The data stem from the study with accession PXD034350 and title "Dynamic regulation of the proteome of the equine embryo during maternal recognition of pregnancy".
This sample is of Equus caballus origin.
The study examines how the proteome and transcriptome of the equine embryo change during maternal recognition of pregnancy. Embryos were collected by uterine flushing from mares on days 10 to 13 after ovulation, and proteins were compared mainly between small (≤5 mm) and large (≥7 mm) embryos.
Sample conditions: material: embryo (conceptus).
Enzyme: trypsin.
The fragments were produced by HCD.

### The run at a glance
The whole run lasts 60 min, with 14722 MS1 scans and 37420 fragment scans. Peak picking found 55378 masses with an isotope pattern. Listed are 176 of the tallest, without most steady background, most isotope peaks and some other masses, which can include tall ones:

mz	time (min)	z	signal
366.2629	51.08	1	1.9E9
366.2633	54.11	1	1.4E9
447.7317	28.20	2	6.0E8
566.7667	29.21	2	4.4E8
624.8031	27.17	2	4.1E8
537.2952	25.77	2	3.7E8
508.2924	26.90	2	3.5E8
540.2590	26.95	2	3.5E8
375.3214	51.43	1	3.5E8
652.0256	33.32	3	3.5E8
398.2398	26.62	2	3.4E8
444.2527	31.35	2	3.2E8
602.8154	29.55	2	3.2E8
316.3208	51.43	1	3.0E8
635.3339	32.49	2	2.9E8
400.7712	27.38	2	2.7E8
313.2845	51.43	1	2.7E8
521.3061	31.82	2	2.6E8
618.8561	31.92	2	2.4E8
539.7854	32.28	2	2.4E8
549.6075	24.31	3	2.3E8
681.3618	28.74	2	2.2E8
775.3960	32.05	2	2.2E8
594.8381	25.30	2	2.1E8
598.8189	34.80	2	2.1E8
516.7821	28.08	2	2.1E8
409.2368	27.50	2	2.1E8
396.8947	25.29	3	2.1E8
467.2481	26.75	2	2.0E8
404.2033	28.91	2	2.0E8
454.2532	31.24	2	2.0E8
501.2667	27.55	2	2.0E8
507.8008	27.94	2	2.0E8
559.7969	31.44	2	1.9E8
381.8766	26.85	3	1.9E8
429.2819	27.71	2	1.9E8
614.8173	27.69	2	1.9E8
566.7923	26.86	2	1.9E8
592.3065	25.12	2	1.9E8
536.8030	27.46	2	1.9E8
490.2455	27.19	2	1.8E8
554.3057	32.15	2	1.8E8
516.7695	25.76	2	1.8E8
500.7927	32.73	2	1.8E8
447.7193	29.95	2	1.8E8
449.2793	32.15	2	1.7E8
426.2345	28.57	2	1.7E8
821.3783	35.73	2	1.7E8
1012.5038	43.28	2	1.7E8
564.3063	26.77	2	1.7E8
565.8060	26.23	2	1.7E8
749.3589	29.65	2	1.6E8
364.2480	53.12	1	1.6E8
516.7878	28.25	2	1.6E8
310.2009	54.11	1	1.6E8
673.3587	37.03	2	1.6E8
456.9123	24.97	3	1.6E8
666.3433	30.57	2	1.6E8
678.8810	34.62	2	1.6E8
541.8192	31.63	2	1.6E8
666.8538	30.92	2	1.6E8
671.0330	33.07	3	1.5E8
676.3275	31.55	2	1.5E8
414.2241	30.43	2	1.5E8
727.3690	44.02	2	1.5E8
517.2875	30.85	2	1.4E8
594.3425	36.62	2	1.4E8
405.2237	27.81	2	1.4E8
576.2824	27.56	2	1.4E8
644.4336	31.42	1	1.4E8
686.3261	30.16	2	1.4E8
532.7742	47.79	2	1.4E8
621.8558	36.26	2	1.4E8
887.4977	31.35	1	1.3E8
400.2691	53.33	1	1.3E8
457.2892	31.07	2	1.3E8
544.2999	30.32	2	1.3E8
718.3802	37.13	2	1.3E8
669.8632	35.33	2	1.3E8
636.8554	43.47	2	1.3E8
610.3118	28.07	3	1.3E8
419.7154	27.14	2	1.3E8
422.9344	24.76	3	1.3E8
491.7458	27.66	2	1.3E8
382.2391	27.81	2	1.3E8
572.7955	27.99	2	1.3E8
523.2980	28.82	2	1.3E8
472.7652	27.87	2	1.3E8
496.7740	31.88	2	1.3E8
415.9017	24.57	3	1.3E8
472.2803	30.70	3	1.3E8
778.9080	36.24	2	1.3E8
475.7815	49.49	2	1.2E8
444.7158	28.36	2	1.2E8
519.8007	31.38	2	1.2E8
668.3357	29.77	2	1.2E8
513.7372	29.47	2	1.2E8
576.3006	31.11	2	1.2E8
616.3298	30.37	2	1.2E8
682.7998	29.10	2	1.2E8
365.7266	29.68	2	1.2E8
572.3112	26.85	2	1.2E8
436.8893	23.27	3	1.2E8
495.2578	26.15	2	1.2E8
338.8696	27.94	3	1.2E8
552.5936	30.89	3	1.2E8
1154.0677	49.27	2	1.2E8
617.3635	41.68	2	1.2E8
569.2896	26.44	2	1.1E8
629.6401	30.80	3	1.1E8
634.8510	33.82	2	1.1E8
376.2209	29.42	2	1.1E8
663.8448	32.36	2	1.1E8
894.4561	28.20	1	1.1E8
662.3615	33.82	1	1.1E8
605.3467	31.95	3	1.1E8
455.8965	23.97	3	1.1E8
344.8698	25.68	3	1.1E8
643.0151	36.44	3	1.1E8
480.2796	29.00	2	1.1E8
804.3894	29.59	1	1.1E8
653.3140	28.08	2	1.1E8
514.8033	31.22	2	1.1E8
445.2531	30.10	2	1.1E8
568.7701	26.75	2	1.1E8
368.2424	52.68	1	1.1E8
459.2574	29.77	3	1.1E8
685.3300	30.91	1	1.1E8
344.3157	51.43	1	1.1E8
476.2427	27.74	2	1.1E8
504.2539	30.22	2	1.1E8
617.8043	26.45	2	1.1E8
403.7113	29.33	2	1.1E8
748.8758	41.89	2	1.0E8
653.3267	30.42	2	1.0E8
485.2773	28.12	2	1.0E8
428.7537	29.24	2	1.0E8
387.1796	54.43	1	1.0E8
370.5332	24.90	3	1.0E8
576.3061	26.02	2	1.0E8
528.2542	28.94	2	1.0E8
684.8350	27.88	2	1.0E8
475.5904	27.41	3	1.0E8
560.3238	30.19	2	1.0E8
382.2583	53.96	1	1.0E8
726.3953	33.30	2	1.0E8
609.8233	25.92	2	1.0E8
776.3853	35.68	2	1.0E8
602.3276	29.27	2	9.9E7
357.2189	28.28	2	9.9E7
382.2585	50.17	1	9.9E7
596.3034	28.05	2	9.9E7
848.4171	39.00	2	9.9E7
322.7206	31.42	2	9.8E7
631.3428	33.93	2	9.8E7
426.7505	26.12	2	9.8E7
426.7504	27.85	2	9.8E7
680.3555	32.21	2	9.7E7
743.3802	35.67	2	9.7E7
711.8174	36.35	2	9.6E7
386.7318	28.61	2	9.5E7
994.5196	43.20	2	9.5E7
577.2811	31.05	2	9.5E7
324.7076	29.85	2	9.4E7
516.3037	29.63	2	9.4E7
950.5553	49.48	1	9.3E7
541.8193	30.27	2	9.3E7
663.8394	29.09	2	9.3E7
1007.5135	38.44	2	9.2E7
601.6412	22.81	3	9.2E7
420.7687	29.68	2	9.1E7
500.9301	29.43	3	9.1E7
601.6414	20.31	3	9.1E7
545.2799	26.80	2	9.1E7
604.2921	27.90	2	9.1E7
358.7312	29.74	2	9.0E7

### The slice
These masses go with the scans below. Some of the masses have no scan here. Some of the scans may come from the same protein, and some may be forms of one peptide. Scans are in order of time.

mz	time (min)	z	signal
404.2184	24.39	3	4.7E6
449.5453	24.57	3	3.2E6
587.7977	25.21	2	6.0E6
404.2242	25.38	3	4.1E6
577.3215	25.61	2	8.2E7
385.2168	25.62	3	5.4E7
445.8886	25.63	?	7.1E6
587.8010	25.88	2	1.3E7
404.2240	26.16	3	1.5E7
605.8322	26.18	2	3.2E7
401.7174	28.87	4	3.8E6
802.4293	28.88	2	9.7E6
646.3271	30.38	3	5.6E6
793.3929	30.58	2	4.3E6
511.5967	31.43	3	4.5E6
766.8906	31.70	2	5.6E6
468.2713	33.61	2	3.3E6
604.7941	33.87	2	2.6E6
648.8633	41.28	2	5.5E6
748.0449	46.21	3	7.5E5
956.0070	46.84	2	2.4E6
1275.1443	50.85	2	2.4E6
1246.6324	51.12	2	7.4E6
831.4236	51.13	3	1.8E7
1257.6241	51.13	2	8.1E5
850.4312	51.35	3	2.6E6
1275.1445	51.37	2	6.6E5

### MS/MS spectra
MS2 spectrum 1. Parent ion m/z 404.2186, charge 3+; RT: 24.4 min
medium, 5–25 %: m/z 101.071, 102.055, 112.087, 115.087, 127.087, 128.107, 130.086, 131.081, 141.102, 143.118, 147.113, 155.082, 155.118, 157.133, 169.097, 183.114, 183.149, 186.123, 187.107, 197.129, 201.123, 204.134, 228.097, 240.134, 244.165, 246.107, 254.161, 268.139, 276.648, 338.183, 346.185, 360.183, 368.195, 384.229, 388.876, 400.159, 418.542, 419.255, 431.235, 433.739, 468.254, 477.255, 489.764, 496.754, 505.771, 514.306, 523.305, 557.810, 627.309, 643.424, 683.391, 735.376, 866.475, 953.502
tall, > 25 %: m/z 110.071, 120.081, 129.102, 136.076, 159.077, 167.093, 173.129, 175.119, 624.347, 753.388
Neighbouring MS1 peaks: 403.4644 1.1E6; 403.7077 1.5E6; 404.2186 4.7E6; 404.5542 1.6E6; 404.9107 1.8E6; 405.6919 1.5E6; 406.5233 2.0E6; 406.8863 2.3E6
Leading candidate: VTGSLETK(+57.02)YR [90%]
From: Non-selective voltage-gated ion channel VDAC1 (VDAC1, A0A9L0RQ54)
Identified fragments: y5 = 753.388; y4 = 624.347; a2 = 173.129; y1 = 175.119; imm. Y = 136.076; internal TG = 159.077; b2 = 201.123; b3-H2O = 240.134; y6 = 866.475; y3 = 523.305; imm. E = 102.055; y5-H2O = 735.376; y2 = 338.183; y6^2 = 433.739; y7-H2O^2 = 468.254; internal TGS = 246.107; y7 = 953.502; internal TG-CO = 131.081; y5-H2O^2 = 368.195; internal TGS-H2O = 228.097; b2-H2O = 183.114; y7^2 = 477.255; imm. R-NH3 = 112.087; y8^2 = 505.771

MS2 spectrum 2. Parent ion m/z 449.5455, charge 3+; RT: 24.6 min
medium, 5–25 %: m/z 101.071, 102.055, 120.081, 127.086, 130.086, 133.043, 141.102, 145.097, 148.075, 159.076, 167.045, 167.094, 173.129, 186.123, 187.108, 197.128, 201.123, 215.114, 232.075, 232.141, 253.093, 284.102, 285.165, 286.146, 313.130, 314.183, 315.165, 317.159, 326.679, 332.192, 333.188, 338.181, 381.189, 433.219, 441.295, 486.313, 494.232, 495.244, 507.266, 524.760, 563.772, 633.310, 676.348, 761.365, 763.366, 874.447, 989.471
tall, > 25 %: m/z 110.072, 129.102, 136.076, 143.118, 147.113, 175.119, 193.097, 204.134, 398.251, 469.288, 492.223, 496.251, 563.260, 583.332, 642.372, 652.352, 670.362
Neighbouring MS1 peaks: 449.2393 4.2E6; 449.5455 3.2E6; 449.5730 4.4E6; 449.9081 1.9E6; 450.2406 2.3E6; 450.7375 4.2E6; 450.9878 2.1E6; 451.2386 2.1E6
Leading candidate: (+57.02)-YHDLGAHYSAR [85%]
From: NADH dehydrogenase [ubiquinone] 1 beta subcomplex subunit 10 (NDUFB10, F6W720)
Identified fragments: imm. H = 110.072; a1 = 193.097; imm. Y = 136.076; y4 = 496.251; y1 = 175.119; y5^2 = 317.159; y3 = 333.188; y7 = 761.365; y5 = 633.310; y8 = 874.447; y7^2 = 381.189; y9^2 = 495.244; y9 = 989.471; y10^2 = 563.772

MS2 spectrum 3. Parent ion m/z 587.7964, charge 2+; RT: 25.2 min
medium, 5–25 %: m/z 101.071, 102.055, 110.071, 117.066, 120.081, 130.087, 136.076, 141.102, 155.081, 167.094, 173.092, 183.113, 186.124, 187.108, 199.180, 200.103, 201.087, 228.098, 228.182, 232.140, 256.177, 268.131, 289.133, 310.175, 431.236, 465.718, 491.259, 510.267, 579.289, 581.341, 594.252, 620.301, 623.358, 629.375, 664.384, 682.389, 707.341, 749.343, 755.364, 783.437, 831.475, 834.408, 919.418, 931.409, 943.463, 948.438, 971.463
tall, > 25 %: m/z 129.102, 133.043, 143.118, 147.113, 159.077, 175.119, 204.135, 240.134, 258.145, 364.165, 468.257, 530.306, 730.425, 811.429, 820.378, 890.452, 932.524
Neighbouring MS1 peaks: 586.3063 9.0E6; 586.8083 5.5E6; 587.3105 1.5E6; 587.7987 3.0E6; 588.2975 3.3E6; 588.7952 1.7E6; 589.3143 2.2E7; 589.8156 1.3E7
Leading candidate: unidentified

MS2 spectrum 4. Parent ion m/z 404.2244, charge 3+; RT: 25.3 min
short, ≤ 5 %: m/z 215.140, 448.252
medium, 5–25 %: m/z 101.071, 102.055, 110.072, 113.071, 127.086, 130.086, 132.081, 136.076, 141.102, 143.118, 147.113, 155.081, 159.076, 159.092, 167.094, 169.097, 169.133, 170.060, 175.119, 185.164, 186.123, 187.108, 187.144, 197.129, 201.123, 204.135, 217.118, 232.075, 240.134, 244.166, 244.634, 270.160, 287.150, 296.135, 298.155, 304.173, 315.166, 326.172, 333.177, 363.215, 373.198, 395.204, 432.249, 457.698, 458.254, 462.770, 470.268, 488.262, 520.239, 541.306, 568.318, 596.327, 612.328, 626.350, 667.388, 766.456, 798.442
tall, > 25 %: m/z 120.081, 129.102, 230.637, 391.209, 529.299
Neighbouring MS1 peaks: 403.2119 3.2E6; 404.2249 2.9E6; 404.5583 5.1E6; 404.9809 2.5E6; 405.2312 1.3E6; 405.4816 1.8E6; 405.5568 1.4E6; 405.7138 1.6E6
Leading candidate: RFSPPPPVE(+57.02)K [75%]
From: Pseudouridine-5'-phosphatase (PUDP, A0A3Q2IC83), if the peptide is right
Identified fragments: b3 = 391.209; y1-H2O = 129.102; y4 = 529.299; imm. F = 120.081; y5 = 626.350; y2-H2O = 315.166; y1 = 147.113; b3-H2O = 373.198; y2 = 333.177; y1-NH3 = 130.086; b4^2 = 244.634; a3 = 363.215; y2^2 = 167.094; b2-NH3 = 287.150; y3 = 432.249; b4 = 488.262; b2 = 304.173

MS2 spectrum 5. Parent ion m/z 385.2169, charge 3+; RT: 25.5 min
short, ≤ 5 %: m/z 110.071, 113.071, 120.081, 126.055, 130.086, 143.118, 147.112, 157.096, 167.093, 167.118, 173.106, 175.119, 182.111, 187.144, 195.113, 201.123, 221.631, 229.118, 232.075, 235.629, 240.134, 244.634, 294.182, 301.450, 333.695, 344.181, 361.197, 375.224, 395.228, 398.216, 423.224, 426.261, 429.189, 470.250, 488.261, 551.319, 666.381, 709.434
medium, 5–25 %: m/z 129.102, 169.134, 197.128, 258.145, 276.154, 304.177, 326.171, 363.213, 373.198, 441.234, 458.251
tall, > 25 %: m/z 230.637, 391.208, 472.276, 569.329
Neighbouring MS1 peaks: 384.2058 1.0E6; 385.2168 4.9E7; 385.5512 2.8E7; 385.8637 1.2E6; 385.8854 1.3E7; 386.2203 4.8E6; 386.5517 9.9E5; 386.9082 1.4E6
Leading candidate: RFSPPPPVEK [99%]
From: Pseudouridine-5'-phosphatase (PUDP, A0A3Q2IC83)
Identified fragments: b3 = 391.208; y5 = 569.329; y4 = 472.276; b3-H2O = 373.198; y2-H2O = 258.145; a3 = 363.213; y2 = 276.154; internal PV-CO = 169.134; internal PV = 197.128; b2 = 304.177; internal PVE = 326.171; y1-H2O = 129.102; internal PPVE = 423.224; y6 = 666.381; b4 = 488.261; b4^2 = 244.634; y3 = 375.224; internal PPV = 294.182; y1 = 147.112; b4-H2O = 470.250; y5-H2O = 551.319; internal PP = 195.113; b4-H2O^2 = 235.629; y1-NH3 = 130.086; y6^2 = 333.695; internal VE-CO = 201.123; internal VE = 229.118; imm. F = 120.081; internal PP-CO = 167.118

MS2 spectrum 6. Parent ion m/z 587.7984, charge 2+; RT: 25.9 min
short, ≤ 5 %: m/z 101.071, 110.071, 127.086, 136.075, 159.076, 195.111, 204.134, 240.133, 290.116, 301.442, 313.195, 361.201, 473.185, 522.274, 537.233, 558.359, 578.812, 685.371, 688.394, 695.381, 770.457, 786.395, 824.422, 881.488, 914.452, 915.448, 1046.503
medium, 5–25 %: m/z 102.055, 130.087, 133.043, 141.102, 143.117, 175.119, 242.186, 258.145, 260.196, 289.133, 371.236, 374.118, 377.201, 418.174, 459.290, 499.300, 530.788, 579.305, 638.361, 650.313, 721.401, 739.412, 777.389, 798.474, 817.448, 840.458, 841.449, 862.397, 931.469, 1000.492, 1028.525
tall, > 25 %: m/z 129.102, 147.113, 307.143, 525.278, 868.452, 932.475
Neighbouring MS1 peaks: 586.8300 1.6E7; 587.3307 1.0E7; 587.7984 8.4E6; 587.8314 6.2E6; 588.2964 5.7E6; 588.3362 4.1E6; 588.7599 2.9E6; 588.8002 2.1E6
Leading candidate: (+57.02)-RVPDITEC(+57.02)K [70%]
From: NADH dehydrogenase [ubiquinone] 1 beta subcomplex subunit 10 (NDUFB10, F6W720), if the peptide is right
Identified fragments: y1-H2O = 129.102; b4 = 525.278; b7 = 868.452; y2 = 307.143; y1 = 147.113; a7 = 840.458; y1-NH3 = 130.087; b5 = 638.361; imm. C(cam) = 133.043; b6 = 739.412; b6-H2O = 721.401; y2-H2O = 289.133; y3-H2O = 418.174; imm. E = 102.055; y5 = 650.313; y7 = 862.397; b6-H2O^2 = 361.201; b2 = 313.195; y2-NH3 = 290.116; y4 = 537.233

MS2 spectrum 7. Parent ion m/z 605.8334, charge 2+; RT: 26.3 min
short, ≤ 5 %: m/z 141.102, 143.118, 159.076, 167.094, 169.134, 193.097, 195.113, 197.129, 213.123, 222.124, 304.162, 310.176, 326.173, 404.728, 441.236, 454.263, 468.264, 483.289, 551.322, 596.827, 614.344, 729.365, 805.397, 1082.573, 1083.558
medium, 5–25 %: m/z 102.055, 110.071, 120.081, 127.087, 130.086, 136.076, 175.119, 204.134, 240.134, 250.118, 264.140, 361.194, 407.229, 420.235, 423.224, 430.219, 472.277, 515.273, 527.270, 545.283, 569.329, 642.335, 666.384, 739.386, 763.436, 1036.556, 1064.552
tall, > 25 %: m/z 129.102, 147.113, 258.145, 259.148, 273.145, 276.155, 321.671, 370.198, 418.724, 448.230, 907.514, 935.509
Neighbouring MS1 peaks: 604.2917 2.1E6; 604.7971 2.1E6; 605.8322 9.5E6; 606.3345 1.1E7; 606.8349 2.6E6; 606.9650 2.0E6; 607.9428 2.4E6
Relative to scan 5, this peptide measures about 57.02 Da heavier. Shared peaks include scan 5's y1, y2, y4, y5 and y6. Moved by the same mass: scan 5's b3 to 448.230, b4 to 545.283.
Leading candidate: (+57.02)-RFSPPPPVEK [60%]
From: Pseudouridine-5'-phosphatase (PUDP, A0A3Q2IC83), if the peptide is right
Identified fragments: b5^2 = 321.671; a8 = 907.514; y2-H2O = 258.145; b3 = 448.230; y1-H2O = 129.102; b7^2 = 418.724; y1 = 147.113; y2 = 276.155; b6^2 = 370.198; b8 = 935.509; y5 = 569.329; y1-NH3 = 130.086; b3-H2O = 430.219; b9 = 1064.552; b4 = 545.283; b5 = 642.335; a9 = 1036.556; y4 = 472.277; y6 = 666.384; y7 = 763.436; b6 = 739.386; b4-H2O = 527.270; imm. F = 120.081; internal PPVE = 423.224; a3 = 420.235; imm. E = 102.055; prec-H2O^2 = 596.827; y5-H2O = 551.322; internal PV-CO = 169.134; internal PVE = 326.173; internal PP = 195.113; internal PV = 197.129; y4-H2O = 454.263; a5 = 614.344

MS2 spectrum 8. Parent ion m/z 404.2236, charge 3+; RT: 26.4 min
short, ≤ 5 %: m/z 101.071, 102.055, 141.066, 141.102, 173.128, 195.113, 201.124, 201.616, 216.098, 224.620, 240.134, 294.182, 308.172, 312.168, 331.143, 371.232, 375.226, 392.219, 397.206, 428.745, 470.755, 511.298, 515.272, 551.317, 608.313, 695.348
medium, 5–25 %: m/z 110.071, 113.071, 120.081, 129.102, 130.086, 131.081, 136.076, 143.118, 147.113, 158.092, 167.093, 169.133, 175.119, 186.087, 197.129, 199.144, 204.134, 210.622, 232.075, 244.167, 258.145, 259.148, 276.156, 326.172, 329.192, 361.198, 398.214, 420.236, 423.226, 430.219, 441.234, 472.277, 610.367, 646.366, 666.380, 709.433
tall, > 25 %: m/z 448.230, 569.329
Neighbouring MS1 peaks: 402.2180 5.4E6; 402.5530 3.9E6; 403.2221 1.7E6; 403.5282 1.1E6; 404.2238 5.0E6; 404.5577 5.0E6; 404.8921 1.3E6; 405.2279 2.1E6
Against scan 5, the neutral mass is about 57.02 Da heavier. Shared peaks include scan 5's y1, y2, y3, y4, y5 and y6. Moved by the same mass: scan 5's b2 to 361.198, b3 to 448.230.
Leading candidate: (+57.02)-RFSPPPPVEK [70%]
From: Pseudouridine-5'-phosphatase (PUDP, A0A3Q2IC83), if the peptide is right
Identified fragments: b3 = 448.230; y5 = 569.329; y1-H2O = 129.102; y4 = 472.277; b3-H2O = 430.219; imm. F = 120.081; a3 = 420.236; y2-H2O = 258.145; b2 = 361.198; internal PV = 197.129; y2 = 276.156; y1 = 147.113; internal PV-CO = 169.133; y6 = 666.380; internal PPVE = 423.226; internal PVE = 326.172; y1-NH3 = 130.086; internal PPV = 294.182; y3 = 375.226; y5-H2O = 551.317; b3^2 = 224.620; internal PP = 195.113; imm. E = 102.055

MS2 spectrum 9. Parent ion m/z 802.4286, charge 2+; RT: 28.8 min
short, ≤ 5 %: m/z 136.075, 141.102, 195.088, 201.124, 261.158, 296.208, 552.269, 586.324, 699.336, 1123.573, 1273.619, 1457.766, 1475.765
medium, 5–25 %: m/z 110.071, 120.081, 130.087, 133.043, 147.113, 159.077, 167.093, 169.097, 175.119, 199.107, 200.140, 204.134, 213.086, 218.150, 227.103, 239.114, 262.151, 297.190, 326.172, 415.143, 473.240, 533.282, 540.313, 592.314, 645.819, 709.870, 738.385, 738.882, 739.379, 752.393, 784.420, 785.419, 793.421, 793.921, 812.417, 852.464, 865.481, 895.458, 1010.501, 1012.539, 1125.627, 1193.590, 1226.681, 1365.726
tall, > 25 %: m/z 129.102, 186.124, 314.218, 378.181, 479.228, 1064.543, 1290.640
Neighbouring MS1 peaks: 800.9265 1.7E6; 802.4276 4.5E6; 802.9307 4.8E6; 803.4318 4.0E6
Leading candidate: KGKPEPDIFLTC(+57.02)AK [99%]
From: Pseudouridine-5'-phosphatase (PUDP, A0A3Q2IC83)
Identified fragments: y1-H2O = 129.102; y11 = 1290.640; b3 = 314.218; y9 = 1064.543; b2 = 186.124; y4 = 479.228; y3 = 378.181; b5 = 540.313; y2 = 218.150; y6 = 739.379; y12^2 = 709.870; y1 = 147.113; y5 = 592.314; internal PE = 227.103; y7 = 852.464; prec-NH3^2 = 793.921; prec-H2O^2 = 793.421; y1-NH3 = 130.087; b10 = 1125.627; b9 = 1012.539; b7 = 752.393; b11 = 1226.681; b3-NH3 = 297.190; imm. F = 120.081; internal PE-CO = 199.107; internal PDI = 326.172; y13^2 13C = 738.882; y13^2 = 738.385; imm. C(cam) = 133.043; y2-H2O = 200.140; b8 = 865.481; y11^2 = 645.819; b2-NH3 = 169.097; y10 = 1193.590; internal PDIF = 473.240; internal PD = 213.086; y11-NH3 = 1273.619; internal PEPDIF = 699.336; internal PDIFL = 586.324; internal PEPDI = 552.269; b3-H2O = 296.208; internal IF = 261.158; y2-NH3 = 201.124; y13 = 1475.765

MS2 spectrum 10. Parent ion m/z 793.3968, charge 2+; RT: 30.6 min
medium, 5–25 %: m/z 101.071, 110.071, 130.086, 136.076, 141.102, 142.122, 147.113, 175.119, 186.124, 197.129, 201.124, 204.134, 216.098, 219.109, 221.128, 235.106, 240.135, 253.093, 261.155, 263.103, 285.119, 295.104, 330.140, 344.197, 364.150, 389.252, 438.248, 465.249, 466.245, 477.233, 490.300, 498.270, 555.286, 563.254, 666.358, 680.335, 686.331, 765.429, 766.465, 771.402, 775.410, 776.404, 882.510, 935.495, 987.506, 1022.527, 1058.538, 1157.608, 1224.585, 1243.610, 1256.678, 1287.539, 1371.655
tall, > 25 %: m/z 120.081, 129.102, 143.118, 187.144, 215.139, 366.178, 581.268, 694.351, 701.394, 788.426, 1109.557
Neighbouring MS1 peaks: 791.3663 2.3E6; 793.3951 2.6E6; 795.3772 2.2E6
Leading candidate: LTFDSSFSPNTGK(+57.02)K [70%]
From: Non-selective voltage-gated ion channel VDAC1 (VDAC1, A0A9L0RQ54), if the peptide is right
Identified fragments: y6 = 701.394; imm. F = 120.081; y1-H2O = 129.102; y7 = 788.426; b2 = 215.139; a2 = 187.144; y10 = 1109.557; y8 = 935.495; y11 = 1224.585; y9 = 1022.527; y1 = 147.113; y3 = 389.252; b2-H2O = 197.129; y4 = 490.300; y10^2 = 555.286; internal TFD = 364.150; y12 = 1371.655; y7-NH3 = 771.402; b3-H2O = 344.197; y1-NH3 = 130.086; b4 = 477.233; y12^2 = 686.331

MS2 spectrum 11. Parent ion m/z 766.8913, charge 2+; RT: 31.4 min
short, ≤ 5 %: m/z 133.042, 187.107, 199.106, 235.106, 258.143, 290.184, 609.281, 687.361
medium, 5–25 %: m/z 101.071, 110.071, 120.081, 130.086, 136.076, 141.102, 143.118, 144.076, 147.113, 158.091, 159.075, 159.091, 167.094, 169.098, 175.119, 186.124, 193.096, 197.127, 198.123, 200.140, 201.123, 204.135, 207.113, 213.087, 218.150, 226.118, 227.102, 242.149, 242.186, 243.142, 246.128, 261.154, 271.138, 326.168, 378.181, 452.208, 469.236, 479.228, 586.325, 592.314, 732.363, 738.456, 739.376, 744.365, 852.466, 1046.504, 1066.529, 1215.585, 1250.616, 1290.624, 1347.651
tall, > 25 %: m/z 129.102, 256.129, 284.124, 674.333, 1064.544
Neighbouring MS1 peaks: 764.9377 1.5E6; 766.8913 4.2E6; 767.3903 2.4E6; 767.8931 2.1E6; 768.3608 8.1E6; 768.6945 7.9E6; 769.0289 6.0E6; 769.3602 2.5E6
Against scan 9, the neutral mass is about 71.07 Da lighter. Shared peaks include that scan's y1, y2, y3, y4, y5, y6, y7 and y9. Shifted by that mass, divided by the ion's charge: scan 9's b5 to 469.236 (b4 here), y12^2 to 674.333 (y11^2 here).
Leading candidate: GKPE(+57.02)PDIFLTC(+57.02)AK [90%]
From: Pseudouridine-5'-phosphatase (PUDP, A0A3Q2IC83)
Identified fragments: y9 = 1064.544; y1-H2O = 129.102; y11^2 = 674.333; b2 = 186.124; y1 = 147.113; y4 = 479.228; imm. F = 120.081; y11 = 1347.651; y6 = 739.376; y3 = 378.181; y2-NH3 = 201.123; y5 = 592.314; y2-H2O = 200.140; y1-NH3 = 130.086; b2-NH3 = 169.098; y7 = 852.466; internal PDIFL = 586.325; y2 = 218.150; y10 = 1250.616; b4 = 469.236; internal PDI = 326.168; b4-NH3 = 452.208; imm. C(cam) = 133.042

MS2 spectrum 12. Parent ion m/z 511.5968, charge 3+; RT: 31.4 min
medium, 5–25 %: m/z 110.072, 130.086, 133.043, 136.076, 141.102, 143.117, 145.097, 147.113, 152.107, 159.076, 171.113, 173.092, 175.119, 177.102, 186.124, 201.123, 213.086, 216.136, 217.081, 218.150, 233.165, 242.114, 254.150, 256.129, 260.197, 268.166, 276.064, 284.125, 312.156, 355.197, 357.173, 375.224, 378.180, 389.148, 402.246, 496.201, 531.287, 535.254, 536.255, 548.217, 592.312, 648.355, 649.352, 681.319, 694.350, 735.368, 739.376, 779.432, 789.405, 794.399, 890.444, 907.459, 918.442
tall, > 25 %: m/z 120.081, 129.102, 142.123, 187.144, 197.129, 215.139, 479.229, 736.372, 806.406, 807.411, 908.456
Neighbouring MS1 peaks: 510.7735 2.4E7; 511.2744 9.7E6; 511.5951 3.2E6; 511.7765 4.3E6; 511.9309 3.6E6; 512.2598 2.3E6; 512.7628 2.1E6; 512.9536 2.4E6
Leading candidate: GKPEPD(+57.02)IFLTC(+57.02)AK [35%] / GKPE(+57.02)PDIFLTC(+57.02)AK [25%] / (+57.02)-GKPEPDIFLTC(+57.02)AK [10%]
From: Pseudouridine-5'-phosphatase (PUDP, A0A3Q2IC83), if the peptide is right
Identified fragments, assuming the first: imm. F = 120.081; y1-H2O = 129.102; y4 = 479.229; y5 = 592.312; y1 = 147.113; y6 = 739.376; b6 = 681.319; y3 = 378.180; b2 = 186.124; y1-NH3 = 130.086; b7 = 794.399; imm. C(cam) = 133.043; y2-NH3 = 201.123; y2 = 218.150

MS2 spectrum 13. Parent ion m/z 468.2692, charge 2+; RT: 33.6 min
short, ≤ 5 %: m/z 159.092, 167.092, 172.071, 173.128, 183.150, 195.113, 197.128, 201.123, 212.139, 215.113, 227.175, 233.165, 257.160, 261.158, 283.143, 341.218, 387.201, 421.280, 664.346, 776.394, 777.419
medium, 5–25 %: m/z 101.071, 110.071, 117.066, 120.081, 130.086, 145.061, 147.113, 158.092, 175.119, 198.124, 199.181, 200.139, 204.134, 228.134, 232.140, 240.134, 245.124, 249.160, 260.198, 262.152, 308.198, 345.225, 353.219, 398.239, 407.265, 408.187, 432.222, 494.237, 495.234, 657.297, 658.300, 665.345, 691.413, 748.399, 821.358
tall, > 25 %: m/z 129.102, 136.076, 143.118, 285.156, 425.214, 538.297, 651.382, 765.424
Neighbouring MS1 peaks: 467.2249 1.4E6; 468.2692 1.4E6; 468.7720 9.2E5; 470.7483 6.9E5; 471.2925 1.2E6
Leading candidate: (+57.02)-INLLYSR [90%]
From: Delta(3,5)-Delta(2,4)-dienoyl-CoA isomerase, mitochondrial (ECH1, F6S8M6)
Identified fragments: a1 = 143.118; imm. Y = 136.076; y6 = 765.424; b2 = 285.156; y5 = 651.382; y4 = 538.297; y3 = 425.214; y1 = 175.119; y6-NH3 = 748.399; y3-NH3 = 408.187; y1-NH3 = 158.092; y2 = 262.152; internal NL = 228.134; y2-NH3 = 245.124; internal NL-CO = 200.139; b3 = 398.239; internal LL-CO = 199.181; internal NLL = 341.218; a2 = 257.160; internal LL = 227.175

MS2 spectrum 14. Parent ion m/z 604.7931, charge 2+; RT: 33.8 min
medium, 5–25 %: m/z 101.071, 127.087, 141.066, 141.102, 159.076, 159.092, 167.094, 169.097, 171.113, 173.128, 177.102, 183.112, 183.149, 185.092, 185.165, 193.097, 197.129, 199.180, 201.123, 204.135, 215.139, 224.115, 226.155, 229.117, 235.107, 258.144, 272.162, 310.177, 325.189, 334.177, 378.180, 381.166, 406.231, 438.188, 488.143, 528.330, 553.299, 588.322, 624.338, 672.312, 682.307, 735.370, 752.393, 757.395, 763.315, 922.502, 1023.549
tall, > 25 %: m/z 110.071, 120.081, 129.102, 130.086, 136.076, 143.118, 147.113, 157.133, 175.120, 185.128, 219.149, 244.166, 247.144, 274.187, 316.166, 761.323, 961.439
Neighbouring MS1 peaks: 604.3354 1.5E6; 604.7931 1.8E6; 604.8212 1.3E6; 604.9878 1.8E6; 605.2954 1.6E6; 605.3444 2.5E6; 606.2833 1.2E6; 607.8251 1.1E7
Leading candidate: VFSIPC(+57.02)DDVR picked at isotope +1 [99%]
From: Sphingosine-1-phosphate phosphatase 1 (SGPP1, F7AFM7)
Identified fragments: y6 = 761.323; imm. F = 120.081; y2 = 274.187; b3-H2O = 316.166; a2 = 219.149; y1 = 175.120; y8 = 961.439; b2 = 247.144; b3 = 334.177; y6^2 = 381.166; internal PC(+57.02)DD = 488.143

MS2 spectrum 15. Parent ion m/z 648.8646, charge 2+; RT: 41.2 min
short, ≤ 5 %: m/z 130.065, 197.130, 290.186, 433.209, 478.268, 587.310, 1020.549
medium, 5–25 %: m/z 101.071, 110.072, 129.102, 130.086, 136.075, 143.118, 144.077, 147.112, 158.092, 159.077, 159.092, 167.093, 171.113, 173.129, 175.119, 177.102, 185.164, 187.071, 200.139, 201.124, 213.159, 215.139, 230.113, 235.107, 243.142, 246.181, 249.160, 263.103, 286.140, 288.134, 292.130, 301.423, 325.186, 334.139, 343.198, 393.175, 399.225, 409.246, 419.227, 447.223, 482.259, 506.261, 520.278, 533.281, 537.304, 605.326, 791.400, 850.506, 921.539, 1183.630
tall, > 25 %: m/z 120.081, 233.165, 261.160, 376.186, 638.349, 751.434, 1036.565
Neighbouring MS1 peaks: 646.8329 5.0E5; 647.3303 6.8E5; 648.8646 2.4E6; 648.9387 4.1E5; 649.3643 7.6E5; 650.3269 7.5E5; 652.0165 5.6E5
Leading candidate: LFDAVLTQYVK [99%]
From: Tetratricopeptide repeat protein 38 (TTC38, A0A9L0R623)
Identified fragments: imm. F = 120.081; a2 = 233.165; y9 = 1036.565; y6 = 751.434; b3 = 376.186; y5 = 638.349; b2 = 261.160; internal DAV = 286.140; y7 = 850.506; y8 = 921.539; y1-H2O = 129.102; y3 = 409.246; imm. Y = 136.075; internal FDA = 334.139; y1 = 147.112; internal FD = 263.103; internal DAVL = 399.225; internal AV-CO = 143.118; y4 = 537.304; internal TQY = 393.175; y1-NH3 = 130.086; b4 = 447.223; internal TQ = 230.113; internal LTQ-H2O = 325.186; internal LTQ = 343.198; internal LTQY = 506.261; y2 = 246.181; y10 = 1183.630; y4-NH3 = 520.278; internal AV = 171.113; internal DA-CO = 159.077; imm. Q = 101.071; internal VL-CO = 185.164; internal DA = 187.071; internal VL = 213.159; internal QY = 292.130; internal FD-CO = 235.107; internal LT = 215.139; a4 = 419.227; internal FDAV = 433.209; internal LT-H2O = 197.130

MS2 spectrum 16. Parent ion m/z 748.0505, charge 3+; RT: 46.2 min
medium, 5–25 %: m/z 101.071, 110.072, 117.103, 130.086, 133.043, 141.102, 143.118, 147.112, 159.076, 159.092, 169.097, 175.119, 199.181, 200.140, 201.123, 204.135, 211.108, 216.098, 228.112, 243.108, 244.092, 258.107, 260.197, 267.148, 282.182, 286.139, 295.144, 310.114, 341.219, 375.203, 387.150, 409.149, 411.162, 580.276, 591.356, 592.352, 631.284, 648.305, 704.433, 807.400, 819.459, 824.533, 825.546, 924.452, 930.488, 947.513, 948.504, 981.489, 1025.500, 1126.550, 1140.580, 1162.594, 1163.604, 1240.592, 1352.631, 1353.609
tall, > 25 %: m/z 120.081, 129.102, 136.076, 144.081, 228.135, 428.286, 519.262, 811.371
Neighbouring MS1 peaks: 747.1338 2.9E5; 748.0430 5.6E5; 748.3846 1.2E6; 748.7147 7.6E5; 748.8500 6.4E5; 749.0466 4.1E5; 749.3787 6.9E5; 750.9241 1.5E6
Leading candidate: VQFFLGDLC(+57.02)SQQDLYPALK [90%]
From: Sterol-4-alpha-carboxylate 3-dehydrogenase, decarboxylating (NSDHL, F6V9H5)
Identified fragments: y4 = 428.286; imm. F = 120.081; b2 = 228.135; imm. Y = 136.076; y1-H2O = 129.102; y7 = 819.459; imm. C(cam) = 133.043; y1 = 147.112; y5 = 591.356; b3 = 375.203; y2 = 260.197; internal LGD = 286.139; y8 = 947.513; y1-NH3 = 130.086; y10 13C = 1163.604; b2-NH3 = 211.108; imm. Q = 101.071; b7 = 807.400; y10 = 1162.594; y8-NH3 = 930.488; a2 = 200.140; internal PAL = 282.182; y6 = 704.433

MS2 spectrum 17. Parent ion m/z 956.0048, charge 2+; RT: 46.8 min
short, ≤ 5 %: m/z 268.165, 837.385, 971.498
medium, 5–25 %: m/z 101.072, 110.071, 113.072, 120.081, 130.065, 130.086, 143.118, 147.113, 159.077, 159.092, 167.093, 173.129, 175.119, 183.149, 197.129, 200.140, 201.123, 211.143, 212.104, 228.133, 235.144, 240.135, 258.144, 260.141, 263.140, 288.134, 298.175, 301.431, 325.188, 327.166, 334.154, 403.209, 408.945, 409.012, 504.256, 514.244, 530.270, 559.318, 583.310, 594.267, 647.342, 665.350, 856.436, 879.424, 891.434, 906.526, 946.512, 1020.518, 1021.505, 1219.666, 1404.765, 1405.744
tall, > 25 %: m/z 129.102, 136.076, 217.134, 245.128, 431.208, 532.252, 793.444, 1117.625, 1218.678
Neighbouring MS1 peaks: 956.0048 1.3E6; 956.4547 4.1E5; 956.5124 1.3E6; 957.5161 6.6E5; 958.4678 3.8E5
Leading candidate: VYPFWTPNIPLSSYVK [99%]
From: Tetratricopeptide repeat protein 38 (TTC38, A0A9L0R623)
Identified fragments: y10 = 1117.625; y7 = 793.444; b2-H2O = 245.128; y11 = 1218.678; imm. Y = 136.076; internal PFW = 431.208; y1-H2O = 129.102; imm. F = 120.081; imm. W = 159.092; a2 = 235.144; y12 = 1404.765; y1 = 147.113; b2 = 263.140; y5 = 583.310; internal PNI = 325.188; internal IP-CO = 183.149; internal WT = 288.134; internal PLSSYV = 647.342; internal NI-CO = 200.140; internal PN = 212.104; y10^2 = 559.318; y8 = 906.526; internal IP = 211.143; y1-NH3 = 130.086; internal NI = 228.133; internal LS = 201.123; internal PLS = 298.175; internal LS-CO = 173.129; internal WT-CO = 260.141; internal FW = 334.154; b7 = 891.434

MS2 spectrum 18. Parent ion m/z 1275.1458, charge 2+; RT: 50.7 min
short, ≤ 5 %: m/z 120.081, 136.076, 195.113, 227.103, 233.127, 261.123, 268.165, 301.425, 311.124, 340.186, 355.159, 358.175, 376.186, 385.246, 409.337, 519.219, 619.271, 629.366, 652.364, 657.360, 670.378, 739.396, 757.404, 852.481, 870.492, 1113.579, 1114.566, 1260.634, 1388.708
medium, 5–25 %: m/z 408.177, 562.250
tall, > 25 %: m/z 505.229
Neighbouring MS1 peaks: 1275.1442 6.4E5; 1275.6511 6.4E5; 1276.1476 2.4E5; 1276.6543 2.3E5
Leading candidate: ATLVLD(+57.02)SLQDFQPELFGLPPYE [40%]
From: Pseudouridine-5'-phosphatase (PUDP, A0A3Q2IC83), if the peptide is right
Identified fragments: y4 = 505.229; y3 = 408.177; internal PY = 261.123; y2 = 311.124; imm. Y = 136.076; internal PPY = 358.175; internal PY-CO = 233.127; b7-H2O = 739.396; internal PEL = 340.186; internal PELFGL = 657.360; internal PP = 195.113; b3-H2O = 268.165; b8-H2O = 852.481; b4 = 385.246; b7 = 757.404; b10 = 1113.579; imm. F = 120.081; b6 = 670.378; b8 = 870.492; b6-H2O = 652.364; b12 = 1388.708; internal QDFQ = 519.219; internal PE = 227.103; internal QPE = 355.159

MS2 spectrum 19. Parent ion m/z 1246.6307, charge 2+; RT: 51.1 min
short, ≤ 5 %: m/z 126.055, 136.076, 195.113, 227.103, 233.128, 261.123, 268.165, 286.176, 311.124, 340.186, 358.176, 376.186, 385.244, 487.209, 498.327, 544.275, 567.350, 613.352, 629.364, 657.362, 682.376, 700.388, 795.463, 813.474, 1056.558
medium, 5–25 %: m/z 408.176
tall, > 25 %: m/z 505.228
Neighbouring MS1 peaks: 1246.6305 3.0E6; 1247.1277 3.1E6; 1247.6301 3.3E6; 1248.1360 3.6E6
Leading candidate: ATLVLDSLQDFQPELFGLPPYE [90%]
From: Pseudouridine-5'-phosphatase (PUDP, A0A3Q2IC83)
Identified fragments: y4 = 505.228; y3 = 408.176; internal PY = 261.123; y2 = 311.124; internal PPY = 358.176; imm. Y = 136.076; internal PY-CO = 233.128; b3-H2O = 268.165; b4 = 385.244; b7-H2O = 682.376; b7 = 700.388; internal PP = 195.113; internal PELFGL = 657.362; internal PEL = 340.186; b3 = 286.176; internal PE = 227.103; b8-H2O = 795.463; b5 = 498.327; b10 = 1056.558; internal PELFG = 544.275; b8 = 813.474; b6 = 613.352

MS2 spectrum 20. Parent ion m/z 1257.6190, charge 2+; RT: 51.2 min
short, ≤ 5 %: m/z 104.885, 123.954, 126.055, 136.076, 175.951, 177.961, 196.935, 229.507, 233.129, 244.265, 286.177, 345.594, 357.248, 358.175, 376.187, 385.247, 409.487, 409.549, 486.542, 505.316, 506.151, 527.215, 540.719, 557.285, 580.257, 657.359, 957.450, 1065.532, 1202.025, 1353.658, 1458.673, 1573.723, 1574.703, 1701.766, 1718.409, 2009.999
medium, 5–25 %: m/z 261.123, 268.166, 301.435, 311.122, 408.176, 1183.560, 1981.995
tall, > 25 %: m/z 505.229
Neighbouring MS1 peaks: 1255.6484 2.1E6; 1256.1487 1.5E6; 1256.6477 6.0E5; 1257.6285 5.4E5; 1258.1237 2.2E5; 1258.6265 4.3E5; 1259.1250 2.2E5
Leading candidate: ATLVLDSLQDFQPELFGLPPYE + a sodium ion in place of a proton (+21.982 Da) (site open) [40%]
From: Pseudouridine-5'-phosphatase (PUDP, A0A3Q2IC83), if the peptide is right
Identified fragments: y4 = 505.229; y3 = 408.176; b3-H2O = 268.166; y10 = 1183.560; internal PY = 261.123; y2 = 311.122; b18 = 2009.999; internal PPY = 358.175; b4 = 385.247; imm. Y = 136.076; y12 = 1458.673; y13 = 1573.723; y14 = 1701.766; a4 = 357.248; b3 = 286.177; internal PY-CO = 233.129

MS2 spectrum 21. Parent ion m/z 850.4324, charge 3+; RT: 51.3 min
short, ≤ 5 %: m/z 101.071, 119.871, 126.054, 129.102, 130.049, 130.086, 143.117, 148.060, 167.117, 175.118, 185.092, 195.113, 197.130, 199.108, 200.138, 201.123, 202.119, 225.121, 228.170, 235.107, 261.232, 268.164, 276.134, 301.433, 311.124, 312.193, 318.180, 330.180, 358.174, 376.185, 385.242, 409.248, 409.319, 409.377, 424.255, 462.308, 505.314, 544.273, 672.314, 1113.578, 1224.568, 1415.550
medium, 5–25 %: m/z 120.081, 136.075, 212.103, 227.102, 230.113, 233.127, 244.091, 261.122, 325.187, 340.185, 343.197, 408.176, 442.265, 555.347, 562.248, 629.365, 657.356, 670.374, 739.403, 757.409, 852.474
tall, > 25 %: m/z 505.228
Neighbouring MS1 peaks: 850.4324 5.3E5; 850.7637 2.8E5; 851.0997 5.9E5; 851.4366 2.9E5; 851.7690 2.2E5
Against scan 19, this peptide measures about 57.03 Da heavier. The peaks in common include that scan's y2, y3 and y4. Moved by the same mass: that scan's b3 to 343.197, b4 to 442.265, b5 to 555.347, b6 to 670.374, b7 to 757.409.
Leading candidate: (+57.02)-ATLVLDSLQDFQPELFGLPPYE [75%]
From: Pseudouridine-5'-phosphatase (PUDP, A0A3Q2IC83), if the peptide is right
Identified fragments: y4 = 505.228; imm. F = 120.081; b3-H2O = 325.187; b4 = 442.265; y3 = 408.176; internal PE = 227.102; b3 = 343.197; b2-H2O = 212.103; b6 = 670.374; internal PEL = 340.185; imm. Y = 136.075; b7-H2O = 739.403; internal PY = 261.122; b7 = 757.409; internal PELFGL = 657.356; internal PY-CO = 233.127; b8-H2O = 852.474; internal QD = 244.091; b5 = 555.347; b2 = 230.113; internal PPY = 358.174; internal PELFG = 544.273; y2 = 311.124; internal GLP = 268.164; a1 = 101.071; b10 = 1113.578; internal PP = 195.113; internal FQ = 276.134; y1 = 148.060; internal PE-CO = 199.108; b4-H2O = 424.255; internal LFG = 318.180; y1-H2O = 130.049; a2 = 202.119; internal PP-CO = 167.117; internal SL = 201.123

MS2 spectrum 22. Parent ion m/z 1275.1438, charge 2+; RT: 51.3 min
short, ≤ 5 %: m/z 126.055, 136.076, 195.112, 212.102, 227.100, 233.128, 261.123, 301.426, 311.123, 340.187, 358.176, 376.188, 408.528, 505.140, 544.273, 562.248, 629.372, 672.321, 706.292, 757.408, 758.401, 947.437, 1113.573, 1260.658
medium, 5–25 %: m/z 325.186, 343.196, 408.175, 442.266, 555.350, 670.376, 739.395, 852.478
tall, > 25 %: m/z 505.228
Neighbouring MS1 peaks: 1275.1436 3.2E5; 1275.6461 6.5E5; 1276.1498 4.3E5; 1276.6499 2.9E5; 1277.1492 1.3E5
Leading candidate: (+57.02)-ATLVLDSLQDFQPELFGLPPYE [40%]
From: Pseudouridine-5'-phosphatase (PUDP, A0A3Q2IC83), if the peptide is right
Identified fragments: y4 = 505.228; y3 = 408.175; b4 = 442.266; b3-H2O = 325.186; b6 = 670.376; b7-H2O = 739.395; b3 = 343.196; b5 = 555.350; b8-H2O = 852.478; internal PY = 261.123; b7 = 757.408; y2 = 311.123; imm. Y = 136.076; internal PPY = 358.176; internal PY-CO = 233.128; b10 = 1113.573; internal PP = 195.112; internal PEL = 340.187; b2-H2O = 212.102; internal PE = 227.100; internal PELFG = 544.273

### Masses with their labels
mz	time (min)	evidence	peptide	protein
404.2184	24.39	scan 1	VTGSLETK(+57.02)YR	VDAC1
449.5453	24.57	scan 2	(+57.02)-YHDLGAHYSAR	NDUFB10
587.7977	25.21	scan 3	unassigned	-
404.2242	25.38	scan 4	RFSPPPPVE(+57.02)K (uncertain)	PUDP, if the peptide is right
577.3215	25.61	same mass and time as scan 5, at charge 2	RFSPPPPVEK	PUDP
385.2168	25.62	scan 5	RFSPPPPVEK	PUDP
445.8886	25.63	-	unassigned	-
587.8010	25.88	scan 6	(+57.02)-RVPDITEC(+57.02)K (uncertain)	NDUFB10, if the peptide is right
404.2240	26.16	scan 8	(+57.02)-RFSPPPPVEK (uncertain)	PUDP, if the peptide is right
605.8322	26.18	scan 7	(+57.02)-RFSPPPPVEK (uncertain)	PUDP, if the peptide is right
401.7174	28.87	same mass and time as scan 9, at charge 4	KGKPEPDIFLTC(+57.02)AK	PUDP
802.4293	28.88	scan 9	KGKPEPDIFLTC(+57.02)AK	PUDP
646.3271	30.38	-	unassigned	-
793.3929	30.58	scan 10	LTFDSSFSPNTGK(+57.02)K (uncertain)	VDAC1, if the peptide is right
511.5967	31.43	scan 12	GKPEPD(+57.02)IFLTC(+57.02)AK (only a guess)	PUDP, if the peptide is right
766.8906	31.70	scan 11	GKPE(+57.02)PDIFLTC(+57.02)AK	PUDP
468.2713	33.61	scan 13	(+57.02)-INLLYSR	ECH1
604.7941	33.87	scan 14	VFSIPC(+57.02)DDVR picked at isotope +1	SGPP1
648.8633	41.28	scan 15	LFDAVLTQYVK	TTC38
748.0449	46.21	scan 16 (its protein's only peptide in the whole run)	VQFFLGDLC(+57.02)SQQDLYPALK	NSDHL (rests on one peptide)
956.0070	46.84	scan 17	VYPFWTPNIPLSSYVK	TTC38
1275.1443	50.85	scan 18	ATLVLD(+57.02)SLQDFQPELFGLPPYE (only a guess)	PUDP, if the peptide is right
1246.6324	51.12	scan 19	ATLVLDSLQDFQPELFGLPPYE	PUDP
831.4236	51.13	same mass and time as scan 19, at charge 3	ATLVLDSLQDFQPELFGLPPYE	PUDP
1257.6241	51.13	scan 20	ATLVLDSLQDFQPELFGLPPYE, carrying a sodium ion in place of a proton (+21.982 Da) at an undetermined site (only a guess)	PUDP, if the peptide is right
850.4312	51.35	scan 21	(+57.02)-ATLVLDSLQDFQPELFGLPPYE (uncertain)	PUDP, if the peptide is right
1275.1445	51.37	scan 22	(+57.02)-ATLVLDSLQDFQPELFGLPPYE (only a guess)	PUDP, if the peptide is right

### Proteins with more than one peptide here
- Scans 5, 9, 11 and 19: 4 peptides of Pseudouridine-5'-phosphatase (PUDP, A0A3Q2IC83). These scans cover residues 150-173 and 210-231 of its 231 residues. Scans 4, 7, 8, 12, 18, 20, 21 and 22 may belong here too.
- Scans 15 and 17: 2 peptides of Tetratricopeptide repeat protein 38 (TTC38, A0A9L0R623). These scans cover residues 30-40 and 168-183 of its 483 residues.